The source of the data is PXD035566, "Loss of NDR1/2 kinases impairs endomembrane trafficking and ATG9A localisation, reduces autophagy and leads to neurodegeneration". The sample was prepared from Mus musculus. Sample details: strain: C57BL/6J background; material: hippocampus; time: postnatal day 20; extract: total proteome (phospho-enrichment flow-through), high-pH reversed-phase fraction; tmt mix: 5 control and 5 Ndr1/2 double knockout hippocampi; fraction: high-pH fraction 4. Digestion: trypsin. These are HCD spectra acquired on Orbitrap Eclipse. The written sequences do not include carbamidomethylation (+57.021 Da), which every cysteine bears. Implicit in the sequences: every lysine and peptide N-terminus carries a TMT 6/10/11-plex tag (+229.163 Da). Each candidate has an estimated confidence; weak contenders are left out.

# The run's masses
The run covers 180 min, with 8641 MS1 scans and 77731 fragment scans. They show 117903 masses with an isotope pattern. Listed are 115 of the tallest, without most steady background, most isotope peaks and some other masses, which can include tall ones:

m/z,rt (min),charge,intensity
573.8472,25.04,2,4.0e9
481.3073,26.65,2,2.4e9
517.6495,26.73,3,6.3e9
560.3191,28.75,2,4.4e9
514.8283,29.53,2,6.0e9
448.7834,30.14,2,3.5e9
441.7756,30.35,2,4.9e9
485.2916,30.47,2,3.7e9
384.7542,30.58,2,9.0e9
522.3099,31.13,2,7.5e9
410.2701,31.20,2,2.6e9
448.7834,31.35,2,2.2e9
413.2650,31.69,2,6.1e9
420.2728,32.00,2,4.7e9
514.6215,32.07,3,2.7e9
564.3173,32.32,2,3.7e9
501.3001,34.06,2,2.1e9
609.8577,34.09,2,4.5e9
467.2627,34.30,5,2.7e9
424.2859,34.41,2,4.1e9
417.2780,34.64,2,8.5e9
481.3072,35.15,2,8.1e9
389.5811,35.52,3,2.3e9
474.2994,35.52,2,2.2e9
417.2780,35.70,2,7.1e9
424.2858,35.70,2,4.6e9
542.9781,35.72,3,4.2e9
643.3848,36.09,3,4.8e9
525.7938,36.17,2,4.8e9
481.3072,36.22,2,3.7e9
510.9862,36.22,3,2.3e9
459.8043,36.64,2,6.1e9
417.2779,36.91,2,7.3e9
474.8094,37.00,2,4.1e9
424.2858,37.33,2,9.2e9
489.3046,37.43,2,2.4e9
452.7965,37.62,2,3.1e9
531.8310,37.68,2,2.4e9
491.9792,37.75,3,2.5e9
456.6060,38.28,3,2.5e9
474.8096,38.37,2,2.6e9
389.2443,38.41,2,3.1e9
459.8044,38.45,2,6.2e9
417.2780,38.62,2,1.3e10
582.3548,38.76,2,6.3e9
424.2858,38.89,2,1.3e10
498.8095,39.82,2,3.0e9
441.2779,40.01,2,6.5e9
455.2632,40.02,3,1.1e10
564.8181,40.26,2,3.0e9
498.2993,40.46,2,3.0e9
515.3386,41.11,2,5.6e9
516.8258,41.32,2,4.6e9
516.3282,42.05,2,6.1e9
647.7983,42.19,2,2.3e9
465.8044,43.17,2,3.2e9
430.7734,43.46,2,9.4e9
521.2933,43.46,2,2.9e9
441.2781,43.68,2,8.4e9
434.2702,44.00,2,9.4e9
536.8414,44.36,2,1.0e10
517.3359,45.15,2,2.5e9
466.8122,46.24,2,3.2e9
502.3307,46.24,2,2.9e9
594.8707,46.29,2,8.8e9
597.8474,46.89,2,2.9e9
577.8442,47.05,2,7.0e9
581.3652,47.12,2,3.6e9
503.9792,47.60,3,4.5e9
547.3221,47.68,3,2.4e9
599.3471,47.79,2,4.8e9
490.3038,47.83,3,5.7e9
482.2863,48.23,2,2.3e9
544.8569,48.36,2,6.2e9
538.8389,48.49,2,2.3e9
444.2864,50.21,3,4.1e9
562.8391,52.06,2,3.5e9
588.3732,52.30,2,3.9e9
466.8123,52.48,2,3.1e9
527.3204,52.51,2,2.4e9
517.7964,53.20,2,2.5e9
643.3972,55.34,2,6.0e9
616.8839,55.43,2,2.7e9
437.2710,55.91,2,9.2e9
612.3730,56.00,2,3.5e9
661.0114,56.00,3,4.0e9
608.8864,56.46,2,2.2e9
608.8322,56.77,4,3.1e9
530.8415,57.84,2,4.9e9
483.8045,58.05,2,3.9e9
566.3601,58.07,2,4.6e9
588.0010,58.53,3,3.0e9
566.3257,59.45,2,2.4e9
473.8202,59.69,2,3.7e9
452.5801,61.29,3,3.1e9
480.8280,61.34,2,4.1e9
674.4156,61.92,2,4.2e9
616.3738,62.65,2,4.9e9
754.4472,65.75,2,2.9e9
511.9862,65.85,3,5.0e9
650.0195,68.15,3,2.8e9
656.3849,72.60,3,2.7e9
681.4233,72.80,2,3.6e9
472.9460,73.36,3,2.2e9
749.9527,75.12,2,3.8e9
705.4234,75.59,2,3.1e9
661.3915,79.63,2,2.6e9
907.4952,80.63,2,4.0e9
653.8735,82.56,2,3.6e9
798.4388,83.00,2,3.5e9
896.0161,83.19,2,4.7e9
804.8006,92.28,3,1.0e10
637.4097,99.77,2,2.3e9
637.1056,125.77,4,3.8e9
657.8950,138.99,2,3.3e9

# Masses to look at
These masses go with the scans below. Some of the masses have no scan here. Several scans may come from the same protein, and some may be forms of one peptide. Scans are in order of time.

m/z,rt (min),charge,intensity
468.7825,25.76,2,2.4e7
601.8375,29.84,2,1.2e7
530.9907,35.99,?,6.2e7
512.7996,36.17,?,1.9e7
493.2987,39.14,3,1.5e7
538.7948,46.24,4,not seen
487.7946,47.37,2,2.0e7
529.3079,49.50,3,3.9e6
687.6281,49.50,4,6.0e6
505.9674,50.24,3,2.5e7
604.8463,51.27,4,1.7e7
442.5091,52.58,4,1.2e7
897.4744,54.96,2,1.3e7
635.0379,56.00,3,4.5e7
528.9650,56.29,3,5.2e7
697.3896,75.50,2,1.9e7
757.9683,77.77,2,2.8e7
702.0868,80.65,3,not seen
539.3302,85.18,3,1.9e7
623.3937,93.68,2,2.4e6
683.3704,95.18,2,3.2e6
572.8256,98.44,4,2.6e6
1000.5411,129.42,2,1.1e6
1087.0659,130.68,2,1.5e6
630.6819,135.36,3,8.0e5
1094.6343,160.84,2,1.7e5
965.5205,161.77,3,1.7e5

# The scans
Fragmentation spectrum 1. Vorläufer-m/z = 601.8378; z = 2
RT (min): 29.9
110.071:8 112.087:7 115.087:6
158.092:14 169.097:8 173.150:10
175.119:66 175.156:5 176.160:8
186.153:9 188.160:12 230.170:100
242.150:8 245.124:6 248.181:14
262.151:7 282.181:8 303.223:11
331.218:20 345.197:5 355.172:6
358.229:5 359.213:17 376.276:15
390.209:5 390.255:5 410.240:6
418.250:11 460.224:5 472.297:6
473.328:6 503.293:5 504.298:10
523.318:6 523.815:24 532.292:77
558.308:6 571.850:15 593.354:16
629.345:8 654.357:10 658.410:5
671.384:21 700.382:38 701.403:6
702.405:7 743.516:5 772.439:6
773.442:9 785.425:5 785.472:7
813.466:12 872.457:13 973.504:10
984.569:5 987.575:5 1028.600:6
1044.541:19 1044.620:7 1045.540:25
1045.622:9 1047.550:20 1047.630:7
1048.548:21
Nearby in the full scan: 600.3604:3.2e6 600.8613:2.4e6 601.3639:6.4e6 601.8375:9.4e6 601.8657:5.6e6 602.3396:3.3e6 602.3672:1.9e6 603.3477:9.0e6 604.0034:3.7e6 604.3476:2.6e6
Putative IDs:
* TSNPALQSR [secure, 99%]
Peak assignments:
- 112.087: Imm-R-NH3
- 158.092: y1-NH3
- 175.119: y1
- 230.170: tag ion
- 245.124: y2-NH3
- 262.151: y2
- 282.181: PAL internal
- 303.223: a1
- 331.218: b1
- 390.209: y3
- 390.255: a2
- 410.240: PALQ internal
- 418.250: b2
- 503.293: y4
- 504.298: a3
- 532.292: b3
- 629.345: b4
- 654.357: y6-NH3
- 671.384: y6
- 700.382: b5
- 785.425: y7
- 785.472: a6
- 813.466: b6
- 872.457: y8

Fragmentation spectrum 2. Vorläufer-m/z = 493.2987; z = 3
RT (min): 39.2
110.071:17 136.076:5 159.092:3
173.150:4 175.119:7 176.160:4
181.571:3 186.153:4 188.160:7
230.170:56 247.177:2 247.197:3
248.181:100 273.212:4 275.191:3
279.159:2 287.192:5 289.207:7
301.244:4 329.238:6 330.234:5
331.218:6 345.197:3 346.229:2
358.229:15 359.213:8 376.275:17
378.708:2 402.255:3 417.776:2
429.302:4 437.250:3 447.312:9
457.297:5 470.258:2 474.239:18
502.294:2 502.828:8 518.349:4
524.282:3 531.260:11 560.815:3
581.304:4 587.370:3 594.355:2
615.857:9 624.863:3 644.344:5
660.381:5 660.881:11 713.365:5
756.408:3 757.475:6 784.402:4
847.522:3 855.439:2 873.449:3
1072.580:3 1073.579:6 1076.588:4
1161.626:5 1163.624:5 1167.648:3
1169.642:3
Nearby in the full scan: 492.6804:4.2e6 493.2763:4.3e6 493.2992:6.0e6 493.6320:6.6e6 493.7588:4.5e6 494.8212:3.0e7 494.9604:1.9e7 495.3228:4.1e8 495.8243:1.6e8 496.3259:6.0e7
Putative IDs:
* EDKEAAK [probable, 90%]
Peak assignments:
- 230.170: tag ion
- 331.218: a1
- 359.213: b1
- 376.275: y1
- 429.302: y2-H2O
- 447.312: y2
- 474.239: b2
- 502.828: y5++
- 518.349: y3

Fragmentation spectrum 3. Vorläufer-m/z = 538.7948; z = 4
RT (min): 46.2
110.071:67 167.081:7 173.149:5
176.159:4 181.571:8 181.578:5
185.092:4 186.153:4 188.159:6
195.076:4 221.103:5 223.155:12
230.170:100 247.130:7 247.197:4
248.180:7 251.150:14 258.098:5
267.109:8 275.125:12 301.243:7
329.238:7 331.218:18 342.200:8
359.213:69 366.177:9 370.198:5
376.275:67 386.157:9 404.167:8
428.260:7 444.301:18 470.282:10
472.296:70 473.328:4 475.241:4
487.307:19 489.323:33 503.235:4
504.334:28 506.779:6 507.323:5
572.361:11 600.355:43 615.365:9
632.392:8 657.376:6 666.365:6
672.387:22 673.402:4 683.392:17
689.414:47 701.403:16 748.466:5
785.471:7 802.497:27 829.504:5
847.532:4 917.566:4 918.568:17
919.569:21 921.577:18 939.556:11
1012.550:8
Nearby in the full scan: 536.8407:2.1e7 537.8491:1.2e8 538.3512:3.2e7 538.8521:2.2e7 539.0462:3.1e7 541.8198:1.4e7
Putative IDs:
* ELQTM(+15.99)VEHHLGQQK [secure, 99%]
Peak assignments:
- 110.071: Imm-H
- 223.155: HL-CO internal
- 230.170: tag ion
- 247.130: HH-CO internal
- 251.150: HL internal
- 267.109: EH internal
- 275.125: HH internal
- 331.218: a1
- 359.213: b1
- 366.177: VEH internal
- 376.275: y1
- 386.157: EHH-H2O internal
- 404.167: EHH internal
- 444.301: a2
- 470.282: y6++
- 472.296: b2
- 487.307: y2-NH3
- 503.235: VEHH internal
- 504.334: y2
- 572.361: a3
- 600.355: b3
- 615.365: y3-NH3
- 632.392: y3
- 672.387: y4-NH3
- 683.392: b4-H2O
- 689.414: y4
- 701.403: b4
- 785.471: y5-NH3
- 802.497: y5
- 939.556: y6
- 1012.550: b7-CH4SO

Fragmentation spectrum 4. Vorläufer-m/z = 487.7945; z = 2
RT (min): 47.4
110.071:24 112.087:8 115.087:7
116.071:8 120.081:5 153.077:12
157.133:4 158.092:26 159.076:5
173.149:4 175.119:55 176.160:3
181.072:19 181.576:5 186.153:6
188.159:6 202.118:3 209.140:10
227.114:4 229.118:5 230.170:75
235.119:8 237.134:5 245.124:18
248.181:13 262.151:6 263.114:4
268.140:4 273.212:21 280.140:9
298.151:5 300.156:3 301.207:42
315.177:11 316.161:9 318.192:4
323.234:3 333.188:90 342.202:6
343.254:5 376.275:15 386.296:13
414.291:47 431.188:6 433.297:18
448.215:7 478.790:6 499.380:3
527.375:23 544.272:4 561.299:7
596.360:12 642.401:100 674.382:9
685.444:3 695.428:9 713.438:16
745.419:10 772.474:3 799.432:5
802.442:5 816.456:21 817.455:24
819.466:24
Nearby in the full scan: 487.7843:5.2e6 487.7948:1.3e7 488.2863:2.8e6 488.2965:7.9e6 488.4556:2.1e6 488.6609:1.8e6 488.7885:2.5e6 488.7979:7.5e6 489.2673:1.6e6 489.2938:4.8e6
Putative IDs:
* AILDASR [secure, 99%]
Peak assignments:
- 112.087: Imm-R-NH3
- 158.092: y1-NH3
- 159.076: AS internal
- 175.119: y1
- 229.118: LD internal
- 230.170: tag ion
- 245.124: y2-NH3
- 262.151: y2
- 273.212: a1
- 300.156: LDA internal
- 301.207: b1
- 315.177: y3-H2O
- 316.161: y3-NH3
- 333.188: y3
- 342.202: ILD internal
- 386.296: a2
- 414.291: b2
- 431.188: y4-NH3
- 448.215: y4
- 478.790: precursor-H2O++
- 499.380: a3
- 527.375: b3
- 544.272: y5-NH3
- 561.299: y5
- 642.401: b4
- 674.382: y6
- 685.444: a5
- 695.428: b5-H2O
- 713.438: b5

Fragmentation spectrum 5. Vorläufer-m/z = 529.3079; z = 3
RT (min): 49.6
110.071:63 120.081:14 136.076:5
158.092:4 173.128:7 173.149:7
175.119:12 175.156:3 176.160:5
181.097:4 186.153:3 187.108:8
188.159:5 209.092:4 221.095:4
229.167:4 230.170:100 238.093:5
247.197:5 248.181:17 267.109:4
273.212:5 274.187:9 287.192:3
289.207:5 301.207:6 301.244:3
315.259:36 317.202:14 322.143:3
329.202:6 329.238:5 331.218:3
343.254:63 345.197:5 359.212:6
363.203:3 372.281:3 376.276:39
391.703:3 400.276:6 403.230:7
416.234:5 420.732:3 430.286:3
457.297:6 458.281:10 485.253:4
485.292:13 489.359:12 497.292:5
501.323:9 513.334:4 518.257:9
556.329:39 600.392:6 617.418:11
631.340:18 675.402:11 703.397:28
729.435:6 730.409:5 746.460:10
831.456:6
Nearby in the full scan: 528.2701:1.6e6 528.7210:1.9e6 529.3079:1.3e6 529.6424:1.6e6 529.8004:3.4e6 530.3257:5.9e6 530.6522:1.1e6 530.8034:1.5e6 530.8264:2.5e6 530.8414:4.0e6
Putative IDs:
* SPAAFHEQIK [secure, 99%]
Peak assignments:
- 110.071: Imm-H
- 120.081: Imm-F
- 230.170: tag ion
- 289.207: a1
- 317.202: b1
- 376.276: y1
- 420.732: b6++
- 457.297: a3
- 485.253: b7++
- 485.292: b3
- 489.359: y2
- 556.329: b4
- 600.392: y3-NH3
- 617.418: y3
- 675.402: a5
- 703.397: b5
- 729.435: y4-NH3
- 746.460: y4

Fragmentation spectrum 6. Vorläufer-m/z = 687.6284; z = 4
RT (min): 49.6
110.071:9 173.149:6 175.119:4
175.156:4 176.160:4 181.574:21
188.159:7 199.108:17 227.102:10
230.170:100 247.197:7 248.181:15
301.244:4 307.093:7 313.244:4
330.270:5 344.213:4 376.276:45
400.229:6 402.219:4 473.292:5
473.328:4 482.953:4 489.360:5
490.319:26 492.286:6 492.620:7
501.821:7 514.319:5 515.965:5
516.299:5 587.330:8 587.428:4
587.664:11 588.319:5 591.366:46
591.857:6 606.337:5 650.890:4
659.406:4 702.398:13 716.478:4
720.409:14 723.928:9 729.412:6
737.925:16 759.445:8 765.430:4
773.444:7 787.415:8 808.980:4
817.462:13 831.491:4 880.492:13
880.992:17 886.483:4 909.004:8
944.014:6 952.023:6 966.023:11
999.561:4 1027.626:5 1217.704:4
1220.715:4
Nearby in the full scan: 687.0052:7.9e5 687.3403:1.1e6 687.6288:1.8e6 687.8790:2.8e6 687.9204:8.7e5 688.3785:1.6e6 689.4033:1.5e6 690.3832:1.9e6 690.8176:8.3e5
Putative IDs:
* KETARPGFEAVDGNPETNK [secure, 99%]
Peak assignments:
- 199.108: PE-CO internal
- 227.102: PE internal
- 230.170: tag ion
- 376.276: y1
- 400.229: y5-H2O++
- 473.292: y2-NH3
- 490.319: y2
- 492.286: b9+++
- 492.620: b9+++ isotope
- 514.319: b5-NH3++
- 515.965: b10+++
- 516.299: b10+++ isotope
- 587.330: b12+++
- 587.428: b1
- 587.664: b12+++ isotope
- 591.366: y3
- 606.337: b13+++
- 702.398: y4-H2O
- 716.478: b2
- 720.409: y4
- 729.412: b9-NH3++
- 737.925: b9++
- 773.444: b10++
- 817.462: y5
- 880.492: b12++
- 880.992: b12++ isotope
- 909.004: b13++
- 966.023: b14++
- 1027.626: b5-NH3
Likely co-fragmented peptide: TQEAQVLK (2+), giving y2 489.360, b3 588.319, b5 787.415, b6 886.483, b7 999.561

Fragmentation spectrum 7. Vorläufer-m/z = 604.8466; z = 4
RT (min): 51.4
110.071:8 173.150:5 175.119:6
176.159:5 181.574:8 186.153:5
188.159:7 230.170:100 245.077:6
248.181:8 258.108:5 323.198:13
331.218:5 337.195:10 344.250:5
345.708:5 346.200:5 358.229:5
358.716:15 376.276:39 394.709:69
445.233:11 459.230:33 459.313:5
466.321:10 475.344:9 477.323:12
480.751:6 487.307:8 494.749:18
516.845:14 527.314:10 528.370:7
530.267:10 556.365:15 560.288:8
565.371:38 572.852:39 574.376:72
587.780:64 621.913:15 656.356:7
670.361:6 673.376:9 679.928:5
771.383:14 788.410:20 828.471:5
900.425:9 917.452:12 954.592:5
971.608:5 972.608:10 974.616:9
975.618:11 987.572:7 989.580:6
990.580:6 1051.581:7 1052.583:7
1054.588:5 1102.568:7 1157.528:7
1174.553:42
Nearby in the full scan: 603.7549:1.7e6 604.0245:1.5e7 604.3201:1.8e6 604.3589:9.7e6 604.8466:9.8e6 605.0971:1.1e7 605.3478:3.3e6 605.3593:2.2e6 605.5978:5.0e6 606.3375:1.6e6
Putative IDs:
* RSAEDEAADLPTKPTK [secure, 99%]
Peak assignments:
- 230.170: tag ion
- 245.077: ED internal
- 258.108: AAD internal
- 337.195: b4++
- 376.276: y1
- 394.709: b5++
- 459.230: b6++
- 459.313: y2-H2O
- 466.321: y4++
- 477.323: y2
- 494.749: b7++
- 516.845: y5++
- 527.314: b3-NH3
- 530.267: b8++
- 556.365: y3-H2O
- 565.371: y6++
- 574.376: y3
- 587.780: b9++
- 621.913: y7++
- 656.356: b4-NH3
- 673.376: b4
- 771.383: b5-NH3
- 788.410: b5
- 900.425: b6-NH3
- 917.452: b6
- 1157.528: b9-NH3
- 1174.553: b9

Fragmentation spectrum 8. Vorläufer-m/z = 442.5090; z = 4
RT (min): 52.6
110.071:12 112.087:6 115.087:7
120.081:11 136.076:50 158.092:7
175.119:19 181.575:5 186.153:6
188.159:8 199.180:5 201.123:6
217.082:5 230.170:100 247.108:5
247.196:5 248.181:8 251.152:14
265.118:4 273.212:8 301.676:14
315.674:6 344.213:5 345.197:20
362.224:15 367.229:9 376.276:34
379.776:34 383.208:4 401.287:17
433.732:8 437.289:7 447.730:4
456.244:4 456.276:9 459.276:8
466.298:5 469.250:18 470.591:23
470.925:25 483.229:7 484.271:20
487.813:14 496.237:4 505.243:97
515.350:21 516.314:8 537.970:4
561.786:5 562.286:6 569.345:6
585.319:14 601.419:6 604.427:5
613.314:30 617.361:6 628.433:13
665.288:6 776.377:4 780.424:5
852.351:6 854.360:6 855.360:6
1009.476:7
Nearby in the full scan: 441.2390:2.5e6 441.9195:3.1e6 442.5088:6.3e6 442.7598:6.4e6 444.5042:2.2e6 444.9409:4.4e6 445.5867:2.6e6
Putative IDs:
* DREYTDIIRK [secure, 99%]
Peak assignments:
- 112.087: Imm-R-NH3
- 136.076: Imm-Y
- 217.082: TD internal
- 230.170: tag ion
- 247.108: YT-H2O internal
- 251.152: b2++
- 265.118: YT internal
- 315.674: b3++
- 345.197: b1
- 376.276: y1
- 379.776: y4++
- 437.289: y5++
- 447.730: b5++
- 484.271: b2-NH3
- 487.813: y6++
- 496.237: b6-H2O++
- 505.243: b6++
- 515.350: y2-NH3
- 561.786: b7++
- 562.286: b7++ isotope
- 569.345: y7++
- 613.314: b3-NH3
- 628.433: y3-NH3
- 776.377: b4-NH3
- 1009.476: b6

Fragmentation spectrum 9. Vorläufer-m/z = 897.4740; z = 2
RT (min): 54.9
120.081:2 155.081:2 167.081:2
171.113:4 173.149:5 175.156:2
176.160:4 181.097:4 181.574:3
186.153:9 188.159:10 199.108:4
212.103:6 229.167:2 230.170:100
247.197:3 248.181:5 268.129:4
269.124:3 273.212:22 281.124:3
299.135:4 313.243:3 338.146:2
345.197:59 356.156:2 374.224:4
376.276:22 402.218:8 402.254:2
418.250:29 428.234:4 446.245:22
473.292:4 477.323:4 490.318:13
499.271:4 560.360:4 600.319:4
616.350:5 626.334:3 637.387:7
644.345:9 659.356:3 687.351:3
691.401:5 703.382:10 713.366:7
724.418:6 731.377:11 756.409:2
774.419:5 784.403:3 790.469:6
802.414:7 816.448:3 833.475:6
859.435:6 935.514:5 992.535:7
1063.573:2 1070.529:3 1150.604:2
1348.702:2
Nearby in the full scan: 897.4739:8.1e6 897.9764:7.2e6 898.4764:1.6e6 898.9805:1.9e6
Putative IDs:
* DTPTSAGPNSFNK [secure, 99%]
Peak assignments:
- 120.081: Imm-F
- 155.081: GP internal
- 171.113: TP-CO internal
- 181.097: TP-H2O internal
- 199.108: TP internal
- 212.103: PN internal
- 230.170: tag ion
- 269.124: GPN internal
- 281.124: PNS-H2O internal
- 299.135: PNS internal
- 345.197: b1
- 356.156: GPNS internal
- 376.276: y1
- 418.250: a2
- 428.234: b2-H2O
- 446.245: b2
- 473.292: y2-NH3
- 490.318: y2
- 616.350: a4
- 626.334: y10++
- 637.387: y3
- 644.345: b4
- 703.382: a5
- 713.366: b5-H2O
- 724.418: y4
- 731.377: b5
- 774.419: a6
- 784.403: b6-H2O
- 802.414: b6
- 859.435: b7
- 935.514: y6
- 992.535: y7
- 1063.573: y8
- 1070.529: b9
- 1150.604: y9
- 1348.702: y11

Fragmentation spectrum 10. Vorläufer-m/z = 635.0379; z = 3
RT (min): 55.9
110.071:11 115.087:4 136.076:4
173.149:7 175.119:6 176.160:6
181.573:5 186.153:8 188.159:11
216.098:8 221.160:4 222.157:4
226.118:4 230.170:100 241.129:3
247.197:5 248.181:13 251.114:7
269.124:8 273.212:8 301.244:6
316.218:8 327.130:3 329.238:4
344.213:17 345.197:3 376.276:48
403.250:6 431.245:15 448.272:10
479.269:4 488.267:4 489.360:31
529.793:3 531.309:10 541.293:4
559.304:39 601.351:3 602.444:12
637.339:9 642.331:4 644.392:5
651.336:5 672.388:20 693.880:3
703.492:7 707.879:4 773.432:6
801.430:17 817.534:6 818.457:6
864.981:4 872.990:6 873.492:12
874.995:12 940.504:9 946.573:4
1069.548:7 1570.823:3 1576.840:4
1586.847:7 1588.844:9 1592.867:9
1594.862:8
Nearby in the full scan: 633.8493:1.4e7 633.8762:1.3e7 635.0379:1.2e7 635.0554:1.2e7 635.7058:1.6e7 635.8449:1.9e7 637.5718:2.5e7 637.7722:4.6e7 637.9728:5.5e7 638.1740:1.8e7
Putative IDs:
* NSQLERENTLLK [secure, 99%]
Peak assignments:
- 216.098: SQ internal
- 230.170: tag ion
- 316.218: a1
- 344.213: b1
- 376.276: y1
- 403.250: a2
- 431.245: b2
- 479.269: b6++
- 489.360: y2
- 531.309: a3
- 541.293: b3-H2O
- 559.304: b3
- 602.444: y3
- 642.331: b9-H2O++
- 644.392: a4
- 651.336: b9++
- 672.388: b4
- 703.492: y4
- 707.879: b10++
- 773.432: a5
- 801.430: b5
- 817.534: y5
- 940.504: b6-NH3
- 946.573: y6
- 1069.548: b7-NH3

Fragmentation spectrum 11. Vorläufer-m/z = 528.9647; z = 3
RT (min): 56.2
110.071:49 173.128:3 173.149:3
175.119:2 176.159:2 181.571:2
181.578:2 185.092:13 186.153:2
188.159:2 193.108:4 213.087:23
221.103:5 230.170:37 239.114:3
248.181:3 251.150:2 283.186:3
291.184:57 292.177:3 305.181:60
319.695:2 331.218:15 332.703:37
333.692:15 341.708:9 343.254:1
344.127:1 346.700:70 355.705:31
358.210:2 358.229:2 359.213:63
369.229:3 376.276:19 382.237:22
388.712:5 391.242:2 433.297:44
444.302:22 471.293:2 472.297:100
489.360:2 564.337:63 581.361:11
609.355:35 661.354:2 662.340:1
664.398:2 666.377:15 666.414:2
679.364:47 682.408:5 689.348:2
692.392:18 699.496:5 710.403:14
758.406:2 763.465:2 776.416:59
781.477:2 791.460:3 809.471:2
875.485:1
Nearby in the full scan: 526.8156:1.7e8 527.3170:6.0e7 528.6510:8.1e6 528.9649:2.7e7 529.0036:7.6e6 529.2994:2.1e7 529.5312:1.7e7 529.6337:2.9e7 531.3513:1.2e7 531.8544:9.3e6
Putative IDs:
* EIHTVPDMGK [secure, 99%]
Peak assignments:
- 110.071: Imm-H
- 185.092: PD-CO internal
- 213.087: PD internal
- 221.103: HT-H2O internal
- 230.170: tag ion
- 239.114: HT internal
- 251.150: IH internal
- 305.181: b3++
- 331.218: a1
- 344.127: PDM internal
- 346.700: b4-H2O++
- 355.705: b4++
- 359.213: b1
- 376.276: y1
- 388.712: y5++
- 433.297: y2
- 444.302: a2
- 472.297: b2
- 564.337: y3
- 581.361: a3
- 609.355: b3
- 661.354: y4-H2O
- 662.340: y4-NH3
- 679.364: y4
- 682.408: a4
- 692.392: b4-H2O
- 710.403: b4
- 758.406: y5-H2O
- 776.416: y5
- 781.477: a5
- 791.460: b5-H2O
- 809.471: b5
- 875.485: y6

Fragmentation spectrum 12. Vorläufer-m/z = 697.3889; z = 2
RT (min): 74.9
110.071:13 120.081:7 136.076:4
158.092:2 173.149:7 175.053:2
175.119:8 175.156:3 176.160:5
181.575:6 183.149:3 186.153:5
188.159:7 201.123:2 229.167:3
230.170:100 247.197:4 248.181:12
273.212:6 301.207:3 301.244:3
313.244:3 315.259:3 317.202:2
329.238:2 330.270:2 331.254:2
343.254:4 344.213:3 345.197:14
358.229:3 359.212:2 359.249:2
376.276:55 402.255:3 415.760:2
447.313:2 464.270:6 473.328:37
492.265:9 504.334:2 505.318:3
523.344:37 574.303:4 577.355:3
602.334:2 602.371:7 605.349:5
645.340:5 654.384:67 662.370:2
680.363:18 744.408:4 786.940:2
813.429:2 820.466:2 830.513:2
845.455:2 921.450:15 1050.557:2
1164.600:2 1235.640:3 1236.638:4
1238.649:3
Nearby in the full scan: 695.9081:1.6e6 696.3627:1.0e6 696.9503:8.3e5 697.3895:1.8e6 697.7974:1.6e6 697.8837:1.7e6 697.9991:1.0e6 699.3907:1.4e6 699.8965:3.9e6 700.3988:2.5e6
Putative IDs:
* DFLGSGDPK [secure, 99%]
Peak assignments:
- 120.081: Imm-F
- 230.170: tag ion
- 317.202: a1
- 345.197: b1
- 359.249: y1-NH3
- 376.276: y1
- 464.270: a2
- 473.328: y2
- 492.265: b2
- 577.355: a3
- 605.349: b3
- 662.370: b4
- 921.450: b7

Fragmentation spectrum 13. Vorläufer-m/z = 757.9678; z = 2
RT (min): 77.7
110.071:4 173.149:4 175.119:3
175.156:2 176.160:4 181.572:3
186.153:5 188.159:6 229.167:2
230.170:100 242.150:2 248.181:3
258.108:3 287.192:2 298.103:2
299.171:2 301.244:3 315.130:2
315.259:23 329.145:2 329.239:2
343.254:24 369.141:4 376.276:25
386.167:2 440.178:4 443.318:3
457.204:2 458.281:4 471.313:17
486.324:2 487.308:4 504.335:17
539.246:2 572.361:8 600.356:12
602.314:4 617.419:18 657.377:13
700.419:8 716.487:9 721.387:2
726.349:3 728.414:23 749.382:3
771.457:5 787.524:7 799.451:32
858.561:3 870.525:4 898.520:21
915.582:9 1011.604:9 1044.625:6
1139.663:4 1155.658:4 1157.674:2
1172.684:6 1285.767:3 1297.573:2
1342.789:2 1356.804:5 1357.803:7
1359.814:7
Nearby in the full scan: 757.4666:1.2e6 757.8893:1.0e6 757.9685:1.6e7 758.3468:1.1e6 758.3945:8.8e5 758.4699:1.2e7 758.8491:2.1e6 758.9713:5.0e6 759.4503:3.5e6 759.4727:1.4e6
Putative IDs:
* IQEGAAVLQK [secure, 99%]
Peak assignments:
- 230.170: tag ion
- 242.150: LQ internal
- 258.108: QE internal
- 299.171: GAAV internal
- 315.130: QEG internal
- 315.259: a1
- 329.145: EGAA internal
- 343.254: b1
- 376.276: y1
- 386.167: QEGA internal
- 443.318: a2
- 471.313: b2
- 486.324: y2-H2O
- 487.308: y2-NH3
- 504.335: y2
- 572.361: a3
- 600.356: b3
- 617.419: y3
- 657.377: b4
- 700.419: a5
- 716.487: y4
- 728.414: b5
- 771.457: a6
- 787.524: y5
- 799.451: b6
- 858.561: y6
- 870.525: a7
- 898.520: b7
- 915.582: y7
- 1011.604: b8
- 1044.625: y8
- 1139.663: b9
- 1155.658: y9-NH3
- 1172.684: y9

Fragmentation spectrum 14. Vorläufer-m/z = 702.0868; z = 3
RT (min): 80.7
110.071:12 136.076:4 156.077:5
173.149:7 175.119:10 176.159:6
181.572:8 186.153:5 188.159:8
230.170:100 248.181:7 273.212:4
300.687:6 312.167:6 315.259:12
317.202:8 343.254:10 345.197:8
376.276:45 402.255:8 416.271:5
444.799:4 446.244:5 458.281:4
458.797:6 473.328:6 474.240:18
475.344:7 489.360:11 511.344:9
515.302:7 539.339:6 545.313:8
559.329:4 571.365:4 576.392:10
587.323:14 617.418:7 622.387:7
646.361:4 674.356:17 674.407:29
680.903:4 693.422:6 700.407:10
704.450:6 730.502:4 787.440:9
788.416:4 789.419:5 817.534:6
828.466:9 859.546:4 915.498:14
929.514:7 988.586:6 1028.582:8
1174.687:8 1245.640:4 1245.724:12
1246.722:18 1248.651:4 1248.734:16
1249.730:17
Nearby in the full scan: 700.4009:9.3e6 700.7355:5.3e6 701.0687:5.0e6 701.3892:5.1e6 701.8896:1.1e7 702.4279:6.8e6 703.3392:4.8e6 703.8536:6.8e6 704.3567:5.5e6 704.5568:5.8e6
Putative IDs:
* KSELIVDVQEEK [probable, 90%]
Peak assignments:
- 230.170: tag ion
- 376.276: y1
- 402.255: b3++
- 458.797: b4++
- 622.387: b7++

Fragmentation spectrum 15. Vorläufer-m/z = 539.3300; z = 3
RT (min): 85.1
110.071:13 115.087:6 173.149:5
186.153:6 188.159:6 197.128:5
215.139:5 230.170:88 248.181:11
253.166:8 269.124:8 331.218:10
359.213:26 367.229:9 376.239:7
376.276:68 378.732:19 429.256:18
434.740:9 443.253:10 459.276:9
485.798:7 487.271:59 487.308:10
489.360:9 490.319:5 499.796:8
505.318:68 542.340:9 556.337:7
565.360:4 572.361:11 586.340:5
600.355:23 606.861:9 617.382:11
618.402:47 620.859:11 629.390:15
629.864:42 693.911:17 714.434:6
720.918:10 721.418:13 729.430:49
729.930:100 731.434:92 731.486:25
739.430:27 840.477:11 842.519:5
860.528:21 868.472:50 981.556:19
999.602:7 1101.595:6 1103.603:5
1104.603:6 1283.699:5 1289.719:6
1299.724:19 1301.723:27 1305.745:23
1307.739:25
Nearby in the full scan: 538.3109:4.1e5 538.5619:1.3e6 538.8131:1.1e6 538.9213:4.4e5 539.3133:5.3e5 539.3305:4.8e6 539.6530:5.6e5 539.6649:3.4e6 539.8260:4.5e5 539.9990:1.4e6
Putative IDs:
* EQIRELLEK [secure, 99%]
Peak assignments:
- 230.170: tag ion
- 253.166: y2++
- 331.218: a1
- 359.213: b1
- 376.276: y1
- 378.732: b4++
- 434.740: b5-NH3++
- 443.253: b5++
- 459.276: a2
- 487.271: b2
- 487.308: y2-H2O
- 499.796: b6++
- 505.318: y2
- 556.337: b7++
- 565.360: y7++
- 572.361: a3
- 600.355: b3
- 618.402: y3
- 620.859: b8++
- 629.390: y8++
- 731.486: y4
- 739.430: b4-NH3
- 842.519: y5-H2O
- 860.528: y5
- 868.472: b5-NH3
- 981.556: b6-NH3
- 999.602: y6-NH3

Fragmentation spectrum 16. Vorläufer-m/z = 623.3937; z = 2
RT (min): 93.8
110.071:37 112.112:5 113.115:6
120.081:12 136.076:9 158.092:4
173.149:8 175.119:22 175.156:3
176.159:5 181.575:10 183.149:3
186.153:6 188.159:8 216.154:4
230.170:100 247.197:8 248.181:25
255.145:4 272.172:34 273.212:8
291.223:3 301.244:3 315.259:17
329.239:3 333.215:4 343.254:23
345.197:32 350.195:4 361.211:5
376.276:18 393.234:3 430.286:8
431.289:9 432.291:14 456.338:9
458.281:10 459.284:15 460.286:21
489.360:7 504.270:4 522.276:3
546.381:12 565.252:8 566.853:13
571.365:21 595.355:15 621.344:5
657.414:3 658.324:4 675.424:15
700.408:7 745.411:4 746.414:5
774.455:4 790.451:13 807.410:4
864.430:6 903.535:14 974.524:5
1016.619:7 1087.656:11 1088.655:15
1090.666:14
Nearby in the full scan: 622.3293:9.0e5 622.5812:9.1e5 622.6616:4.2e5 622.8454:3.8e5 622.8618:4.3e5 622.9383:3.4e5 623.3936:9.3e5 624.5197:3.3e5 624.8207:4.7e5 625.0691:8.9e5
Putative IDs:
* LLDEGKL [probable, 95%]
Peak assignments:
- 230.170: tag ion
- 315.259: a1
- 343.254: b1
- 456.338: b2
- 489.360: y2
- 546.381: y3
- 571.365: b3
- 657.414: y4-H2O
- 675.424: y4
- 700.408: b4
- 790.451: y5
- 903.535: y6

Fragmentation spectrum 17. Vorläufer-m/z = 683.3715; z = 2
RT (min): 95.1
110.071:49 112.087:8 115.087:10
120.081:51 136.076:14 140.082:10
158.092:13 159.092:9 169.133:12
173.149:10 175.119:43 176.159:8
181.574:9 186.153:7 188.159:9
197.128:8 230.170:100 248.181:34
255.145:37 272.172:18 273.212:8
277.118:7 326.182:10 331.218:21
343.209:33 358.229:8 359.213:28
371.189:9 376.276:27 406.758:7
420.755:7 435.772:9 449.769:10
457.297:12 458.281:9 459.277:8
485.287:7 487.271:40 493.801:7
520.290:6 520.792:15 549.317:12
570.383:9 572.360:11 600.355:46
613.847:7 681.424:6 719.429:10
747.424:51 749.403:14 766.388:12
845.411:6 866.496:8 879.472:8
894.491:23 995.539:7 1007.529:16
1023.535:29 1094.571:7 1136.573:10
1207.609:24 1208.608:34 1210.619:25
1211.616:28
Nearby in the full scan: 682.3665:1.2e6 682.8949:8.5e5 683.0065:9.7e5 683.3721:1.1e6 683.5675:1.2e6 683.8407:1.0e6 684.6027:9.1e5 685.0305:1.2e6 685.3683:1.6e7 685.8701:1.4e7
Putative IDs:
* EQLFFEAPR [secure, 99%]
Peak assignments:
- 112.087: Imm-R-NH3
- 120.081: Imm-F
- 158.092: y1-NH3
- 175.119: y1
- 230.170: tag ion
- 255.145: y2-NH3
- 272.172: y2
- 277.118: FE internal
- 326.182: y3-NH3
- 331.218: a1
- 343.209: y3
- 359.213: b1
- 459.277: a2
- 487.271: b2
- 572.360: a3
- 600.355: b3
- 719.429: a4
- 747.424: b4
- 766.388: y6
- 866.496: a5
- 879.472: y7
- 894.491: b5
- 995.539: a6
- 1007.529: y8
- 1023.535: b6
- 1094.571: b7

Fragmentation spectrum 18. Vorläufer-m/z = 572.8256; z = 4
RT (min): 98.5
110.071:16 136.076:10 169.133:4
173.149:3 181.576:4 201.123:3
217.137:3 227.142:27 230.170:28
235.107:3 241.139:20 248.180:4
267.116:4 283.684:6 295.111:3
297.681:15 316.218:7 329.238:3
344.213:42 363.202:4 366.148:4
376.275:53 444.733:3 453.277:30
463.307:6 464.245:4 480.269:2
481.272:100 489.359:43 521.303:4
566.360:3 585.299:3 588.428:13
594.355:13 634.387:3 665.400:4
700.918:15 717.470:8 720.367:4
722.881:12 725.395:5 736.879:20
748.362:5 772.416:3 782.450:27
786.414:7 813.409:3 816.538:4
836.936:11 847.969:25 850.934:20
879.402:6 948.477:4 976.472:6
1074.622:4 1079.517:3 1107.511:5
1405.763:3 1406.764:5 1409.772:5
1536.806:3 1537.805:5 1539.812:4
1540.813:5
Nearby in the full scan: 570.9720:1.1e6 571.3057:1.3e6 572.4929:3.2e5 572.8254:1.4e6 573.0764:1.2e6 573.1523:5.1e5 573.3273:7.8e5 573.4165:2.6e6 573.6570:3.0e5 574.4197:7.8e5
Putative IDs:
* NHLMYAVREEVEVLK [secure, 99%]
Peak assignments:
- 110.071: Imm-H
- 136.076: Imm-Y
- 230.170: tag ion
- 235.107: YA internal
- 241.139: b2++
- 267.116: MY-CO internal
- 295.111: MY internal
- 297.681: b3++
- 316.218: a1
- 344.213: b1
- 363.202: b4++
- 366.148: MYA internal
- 376.275: y1
- 444.733: b5++
- 453.277: a2
- 464.245: b2-NH3
- 481.272: b2
- 489.359: y2
- 566.360: a3
- 588.428: y3
- 594.355: b3
- 665.400: y9++
- 700.918: y10++
- 717.470: y4
- 725.395: b4
- 736.879: b10++
- 782.450: y11++
- 786.414: b11++
- 816.538: y5
- 847.969: y12++
- 850.934: b12++
- 1074.622: y7

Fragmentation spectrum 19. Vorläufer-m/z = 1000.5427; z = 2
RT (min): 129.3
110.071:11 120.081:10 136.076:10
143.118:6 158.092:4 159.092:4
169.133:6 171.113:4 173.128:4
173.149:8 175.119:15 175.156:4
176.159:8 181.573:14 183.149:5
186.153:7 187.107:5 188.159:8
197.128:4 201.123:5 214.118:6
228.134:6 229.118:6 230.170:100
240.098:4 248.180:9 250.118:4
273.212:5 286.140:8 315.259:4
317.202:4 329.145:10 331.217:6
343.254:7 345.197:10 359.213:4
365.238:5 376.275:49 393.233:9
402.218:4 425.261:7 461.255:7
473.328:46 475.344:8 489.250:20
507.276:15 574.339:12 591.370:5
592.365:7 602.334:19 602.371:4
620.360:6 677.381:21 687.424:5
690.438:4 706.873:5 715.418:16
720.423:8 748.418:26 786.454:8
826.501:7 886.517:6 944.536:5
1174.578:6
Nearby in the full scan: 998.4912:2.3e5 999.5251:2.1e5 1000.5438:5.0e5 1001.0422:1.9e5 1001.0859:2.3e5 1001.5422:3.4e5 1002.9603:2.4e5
Putative IDs:
* DGSLLATGDDFGFVK [secure, 99%]
Peak assignments:
- 120.081: Imm-F
- 230.170: tag ion
- 317.202: a1
- 345.197: b1
- 376.275: y1
- 402.218: b2
- 461.255: a3
- 475.344: y2
- 489.250: b3
- 574.339: a4
- 602.334: b4
- 687.424: a5
- 715.418: b5
- 786.454: b6
- 826.501: y5
- 1174.578: b10

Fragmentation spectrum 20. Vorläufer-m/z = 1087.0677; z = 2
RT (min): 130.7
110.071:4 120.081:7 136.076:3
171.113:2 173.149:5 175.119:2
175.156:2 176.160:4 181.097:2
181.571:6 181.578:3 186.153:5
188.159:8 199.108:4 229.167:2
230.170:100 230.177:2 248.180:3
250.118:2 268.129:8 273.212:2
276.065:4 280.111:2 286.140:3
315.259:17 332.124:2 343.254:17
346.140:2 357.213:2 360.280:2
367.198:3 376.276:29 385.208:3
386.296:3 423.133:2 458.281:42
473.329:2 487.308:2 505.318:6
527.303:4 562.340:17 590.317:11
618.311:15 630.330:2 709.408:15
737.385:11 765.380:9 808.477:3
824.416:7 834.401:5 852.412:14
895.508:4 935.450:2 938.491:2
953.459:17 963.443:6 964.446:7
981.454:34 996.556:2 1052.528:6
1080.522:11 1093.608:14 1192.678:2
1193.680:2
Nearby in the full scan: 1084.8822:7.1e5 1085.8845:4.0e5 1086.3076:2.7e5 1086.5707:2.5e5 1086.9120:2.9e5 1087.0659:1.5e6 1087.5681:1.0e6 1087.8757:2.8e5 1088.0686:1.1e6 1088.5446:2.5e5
Putative IDs:
* IDCFSEVPTSVFGEK [secure, 99%]
Peak assignments:
- 120.081: Imm-F
- 171.113: PT-CO internal
- 181.097: PT-H2O internal
- 199.108: PT internal
- 230.170: tag ion
- 268.129: PTS-H2O internal
- 276.065: DC internal
- 286.140: PTS internal
- 315.259: a1
- 343.254: b1
- 376.276: y1
- 385.208: VPTS internal
- 423.133: DCF internal
- 458.281: b2
- 487.308: y2-H2O
- 505.318: y2
- 562.340: y3
- 590.317: a3
- 618.311: b3
- 709.408: y4
- 737.385: a4
- 765.380: b4
- 808.477: y5
- 824.416: a5
- 834.401: b5-H2O
- 852.412: b5
- 895.508: y6
- 953.459: a6
- 963.443: b6-H2O
- 964.446: b6-H2O isotope
- 981.454: b6
- 996.556: y7
- 1052.528: a7
- 1080.522: b7
- 1093.608: y8
- 1192.678: y9
- 1193.680: y9 isotope

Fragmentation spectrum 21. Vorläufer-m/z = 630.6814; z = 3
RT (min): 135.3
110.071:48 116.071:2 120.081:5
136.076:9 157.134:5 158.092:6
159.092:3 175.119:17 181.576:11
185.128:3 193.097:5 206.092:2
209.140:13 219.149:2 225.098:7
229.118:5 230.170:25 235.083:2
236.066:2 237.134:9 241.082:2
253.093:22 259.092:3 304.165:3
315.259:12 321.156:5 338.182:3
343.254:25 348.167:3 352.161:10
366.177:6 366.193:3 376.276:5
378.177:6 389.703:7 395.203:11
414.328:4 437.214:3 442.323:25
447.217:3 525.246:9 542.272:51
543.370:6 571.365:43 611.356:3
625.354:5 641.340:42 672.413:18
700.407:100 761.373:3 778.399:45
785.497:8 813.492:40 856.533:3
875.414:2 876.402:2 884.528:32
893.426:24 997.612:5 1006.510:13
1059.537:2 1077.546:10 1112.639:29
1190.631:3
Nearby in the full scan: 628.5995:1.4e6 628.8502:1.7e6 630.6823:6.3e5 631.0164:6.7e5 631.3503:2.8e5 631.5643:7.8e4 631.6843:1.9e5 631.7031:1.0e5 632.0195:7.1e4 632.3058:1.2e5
Putative IDs:
* LVEELALDHVFGYR [secure, 99%]
Peak assignments:
- 110.071: Imm-H
- 120.081: Imm-F
- 136.076: Imm-Y
- 157.134: LA-CO internal
- 158.092: y1-NH3
- 175.119: y1
- 185.128: LA internal
- 209.140: HV-CO internal
- 225.098: DH-CO internal
- 229.118: VE internal
- 230.170: tag ion
- 237.134: HV internal
- 241.082: EE-H2O internal
- 253.093: DH internal
- 259.092: EE internal
- 304.165: VFG internal
- 315.259: a1
- 321.156: y2-NH3
- 338.182: y2
- 343.254: b1
- 352.161: DHV internal
- 366.177: LDH internal
- 378.177: y3-NH3
- 389.703: y6++
- 395.203: y3
- 414.328: a2
- 437.214: ALDH internal
- 442.323: b2
- 447.217: y7++
- 525.246: y4-NH3
- 542.272: y4
- 543.370: a3
- 571.365: b3
- 625.354: b9++
- 641.340: y5
- 672.413: a4
- 700.407: b4
- 761.373: y6-NH3
- 778.399: y6
- 785.497: a5
- 813.492: b5
- 856.533: a6
- 875.414: y7-H2O
- 876.402: y7-NH3
- 884.528: b6
- 893.426: y7
- 997.612: b7
- 1006.510: y8
- 1059.537: y9-H2O
- 1077.546: y9
- 1112.639: b8
- 1190.631: y10

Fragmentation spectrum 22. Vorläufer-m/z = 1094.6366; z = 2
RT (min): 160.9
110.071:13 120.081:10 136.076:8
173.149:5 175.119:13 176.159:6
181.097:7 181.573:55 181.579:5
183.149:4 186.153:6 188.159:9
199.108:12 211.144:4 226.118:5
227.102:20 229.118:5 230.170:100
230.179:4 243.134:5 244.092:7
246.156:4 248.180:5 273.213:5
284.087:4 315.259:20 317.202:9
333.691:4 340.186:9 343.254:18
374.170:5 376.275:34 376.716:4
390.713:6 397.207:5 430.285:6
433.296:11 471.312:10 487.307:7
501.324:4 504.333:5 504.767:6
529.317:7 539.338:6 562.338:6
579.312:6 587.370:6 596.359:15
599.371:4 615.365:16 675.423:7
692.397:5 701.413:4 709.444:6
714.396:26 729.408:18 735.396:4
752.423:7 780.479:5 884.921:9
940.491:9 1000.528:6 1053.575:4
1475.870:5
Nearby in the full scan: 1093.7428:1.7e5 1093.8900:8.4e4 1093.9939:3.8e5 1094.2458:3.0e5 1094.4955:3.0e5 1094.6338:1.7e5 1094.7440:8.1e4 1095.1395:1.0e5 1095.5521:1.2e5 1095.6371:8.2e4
Putative IDs:
* IQQDPELLAYILEGK [secure, 99%]
Peak assignments:
- 136.076: Imm-Y
- 230.170: tag ion
- 315.259: a1
- 340.186: PEL internal
- 343.254: b1
- 376.275: y1
- 433.296: y2
- 471.312: b2
- 562.338: y3
- 599.371: b3
- 675.423: y4
- 714.396: b4
- 940.491: b6
- 1053.575: b7

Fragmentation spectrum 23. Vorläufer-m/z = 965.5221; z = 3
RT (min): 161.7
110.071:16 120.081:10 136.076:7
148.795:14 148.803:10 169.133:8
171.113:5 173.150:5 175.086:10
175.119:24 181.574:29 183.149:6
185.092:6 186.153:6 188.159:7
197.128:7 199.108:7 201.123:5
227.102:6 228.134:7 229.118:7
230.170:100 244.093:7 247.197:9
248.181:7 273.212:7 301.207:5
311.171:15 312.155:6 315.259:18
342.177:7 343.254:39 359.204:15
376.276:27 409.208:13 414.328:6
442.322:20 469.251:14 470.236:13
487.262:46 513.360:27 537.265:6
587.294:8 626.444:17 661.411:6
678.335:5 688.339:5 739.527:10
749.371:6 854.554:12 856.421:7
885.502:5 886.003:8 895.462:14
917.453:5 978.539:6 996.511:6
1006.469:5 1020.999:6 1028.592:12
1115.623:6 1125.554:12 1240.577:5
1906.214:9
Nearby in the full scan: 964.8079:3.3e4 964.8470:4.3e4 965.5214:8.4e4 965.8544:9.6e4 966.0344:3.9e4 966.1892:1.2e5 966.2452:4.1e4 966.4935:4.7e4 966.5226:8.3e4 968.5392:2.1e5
Putative IDs:
* LVALLDTLDRW(+15.99)IDETPPVDQPSR [favoured, 70%]
Peak assignments:
- 169.133: PV-CO internal
- 171.113: VA internal
- 175.119: y1
- 185.092: PS internal
- 197.128: PV internal
- 199.108: TP internal
- 201.123: LD-CO internal
- 229.118: LD internal
- 230.170: tag ion
- 244.093: DQ internal
- 312.155: PVD internal
- 315.259: a1
- 342.177: y3-NH3
- 343.254: b1
- 359.204: y3
- 409.208: PPVD internal
- 414.328: a2
- 442.322: b2
- 469.251: y4-H2O
- 470.236: y4-NH3
- 487.262: y4
- 513.360: b3
- 537.265: PPVDQ internal
- 587.294: LDRW(+15.99) internal
- 626.444: b4
- 661.411: b10-H2O++
- 739.527: b5
- 854.554: b6
- 856.421: y14++
- 885.502: b13++
- 886.003: b13++ isotope
- 895.462: y8
- 996.511: y9
- 1020.999: y17++
- 1125.554: y10
- 1240.577: y11

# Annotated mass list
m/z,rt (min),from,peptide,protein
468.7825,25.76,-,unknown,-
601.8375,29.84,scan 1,TSNPALQSR,Mrtfb
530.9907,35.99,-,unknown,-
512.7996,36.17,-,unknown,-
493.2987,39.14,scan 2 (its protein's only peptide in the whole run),EDKEAAK,Mmtag2 (rests on one peptide)
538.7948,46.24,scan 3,ELQTM(+15.99)VEHHLGQQK,Ppp1r1a
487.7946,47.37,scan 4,AILDASR,Nop56
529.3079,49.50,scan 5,SPAAFHEQIK,Mrtfb
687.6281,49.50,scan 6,KETARPGFEAVDGNPETNK,Gbf1
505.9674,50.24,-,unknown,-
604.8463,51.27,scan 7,RSAEDEAADLPTKPTK,Pcnp
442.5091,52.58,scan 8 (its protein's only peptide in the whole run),DREYTDIIRK,Cdc34 (rests on one peptide)
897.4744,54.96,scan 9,DTPTSAGPNSFNK,Pcnp
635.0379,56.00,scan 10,NSQLERENTLLK,Tsc22d3
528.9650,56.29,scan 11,EIHTVPDMGK,Ptpa
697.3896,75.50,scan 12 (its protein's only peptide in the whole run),DFLGSGDPK,Ift122 (rests on one peptide)
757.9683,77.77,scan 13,IQEGAAVLQK,Arf4
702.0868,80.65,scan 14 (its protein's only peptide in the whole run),KSELIVDVQEEK,Slc6a15 (rests on one peptide)
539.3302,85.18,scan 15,EQIRELLEK,Tsc22d3
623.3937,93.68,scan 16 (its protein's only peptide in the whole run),LLDEGKL,Tnfaip8l2 (rests on one peptide)
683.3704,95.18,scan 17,EQLFFEAPR,Eml6 (or a close relative)
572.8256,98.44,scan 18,NHLMYAVREEVEVLK,Tsc22d3
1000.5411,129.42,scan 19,DGSLLATGDDFGFVK,Eml6
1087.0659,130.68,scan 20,IDCFSEVPTSVFGEK,Nop56
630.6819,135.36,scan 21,LVEELALDHVFGYR,Eml6
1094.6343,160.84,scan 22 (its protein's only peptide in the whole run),IQQDPELLAYILEGK,Fhip2b (rests on one peptide)
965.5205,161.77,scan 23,LVALLDTLDRW(+15.99)IDETPPVDQPSR (uncertain),"Ptpa, if the peptide is right"

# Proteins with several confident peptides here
- Scans 1 and 5: 2 peptides of Myocardin-related transcription factor B (Mrtfb, P59759). These scans cover residues 66-75 and 812-820 of its 1080 residues.
- Scans 4 and 20: 2 peptides of Nucleolar protein 56 (Nop56, Q9D6Z1). These scans cover residues 243-249 and 382-396 of its 580 residues.
- Scans 7 and 9: 2 peptides of PEST proteolytic signal-containing nuclear protein (Pcnp, Q6P8I4). These scans cover residues 52-67 and 138-150 of its 178 residues.
- Scans 10, 15 and 18: 3 peptides of TSC22 domain family protein 3 (Tsc22d3, Q9Z2S7). These scans cover residues 63-98 of its 137 residues.
- Scans 17, 19 and 21: 3 peptides of Echinoderm microtubule-associated protein-like 6 (Eml6, Q5SQM0). These scans cover residues 1148-1156, 1204-1218 and 1359-1372 of its 1958 residues. 1 of the peptides could also come from a close relative.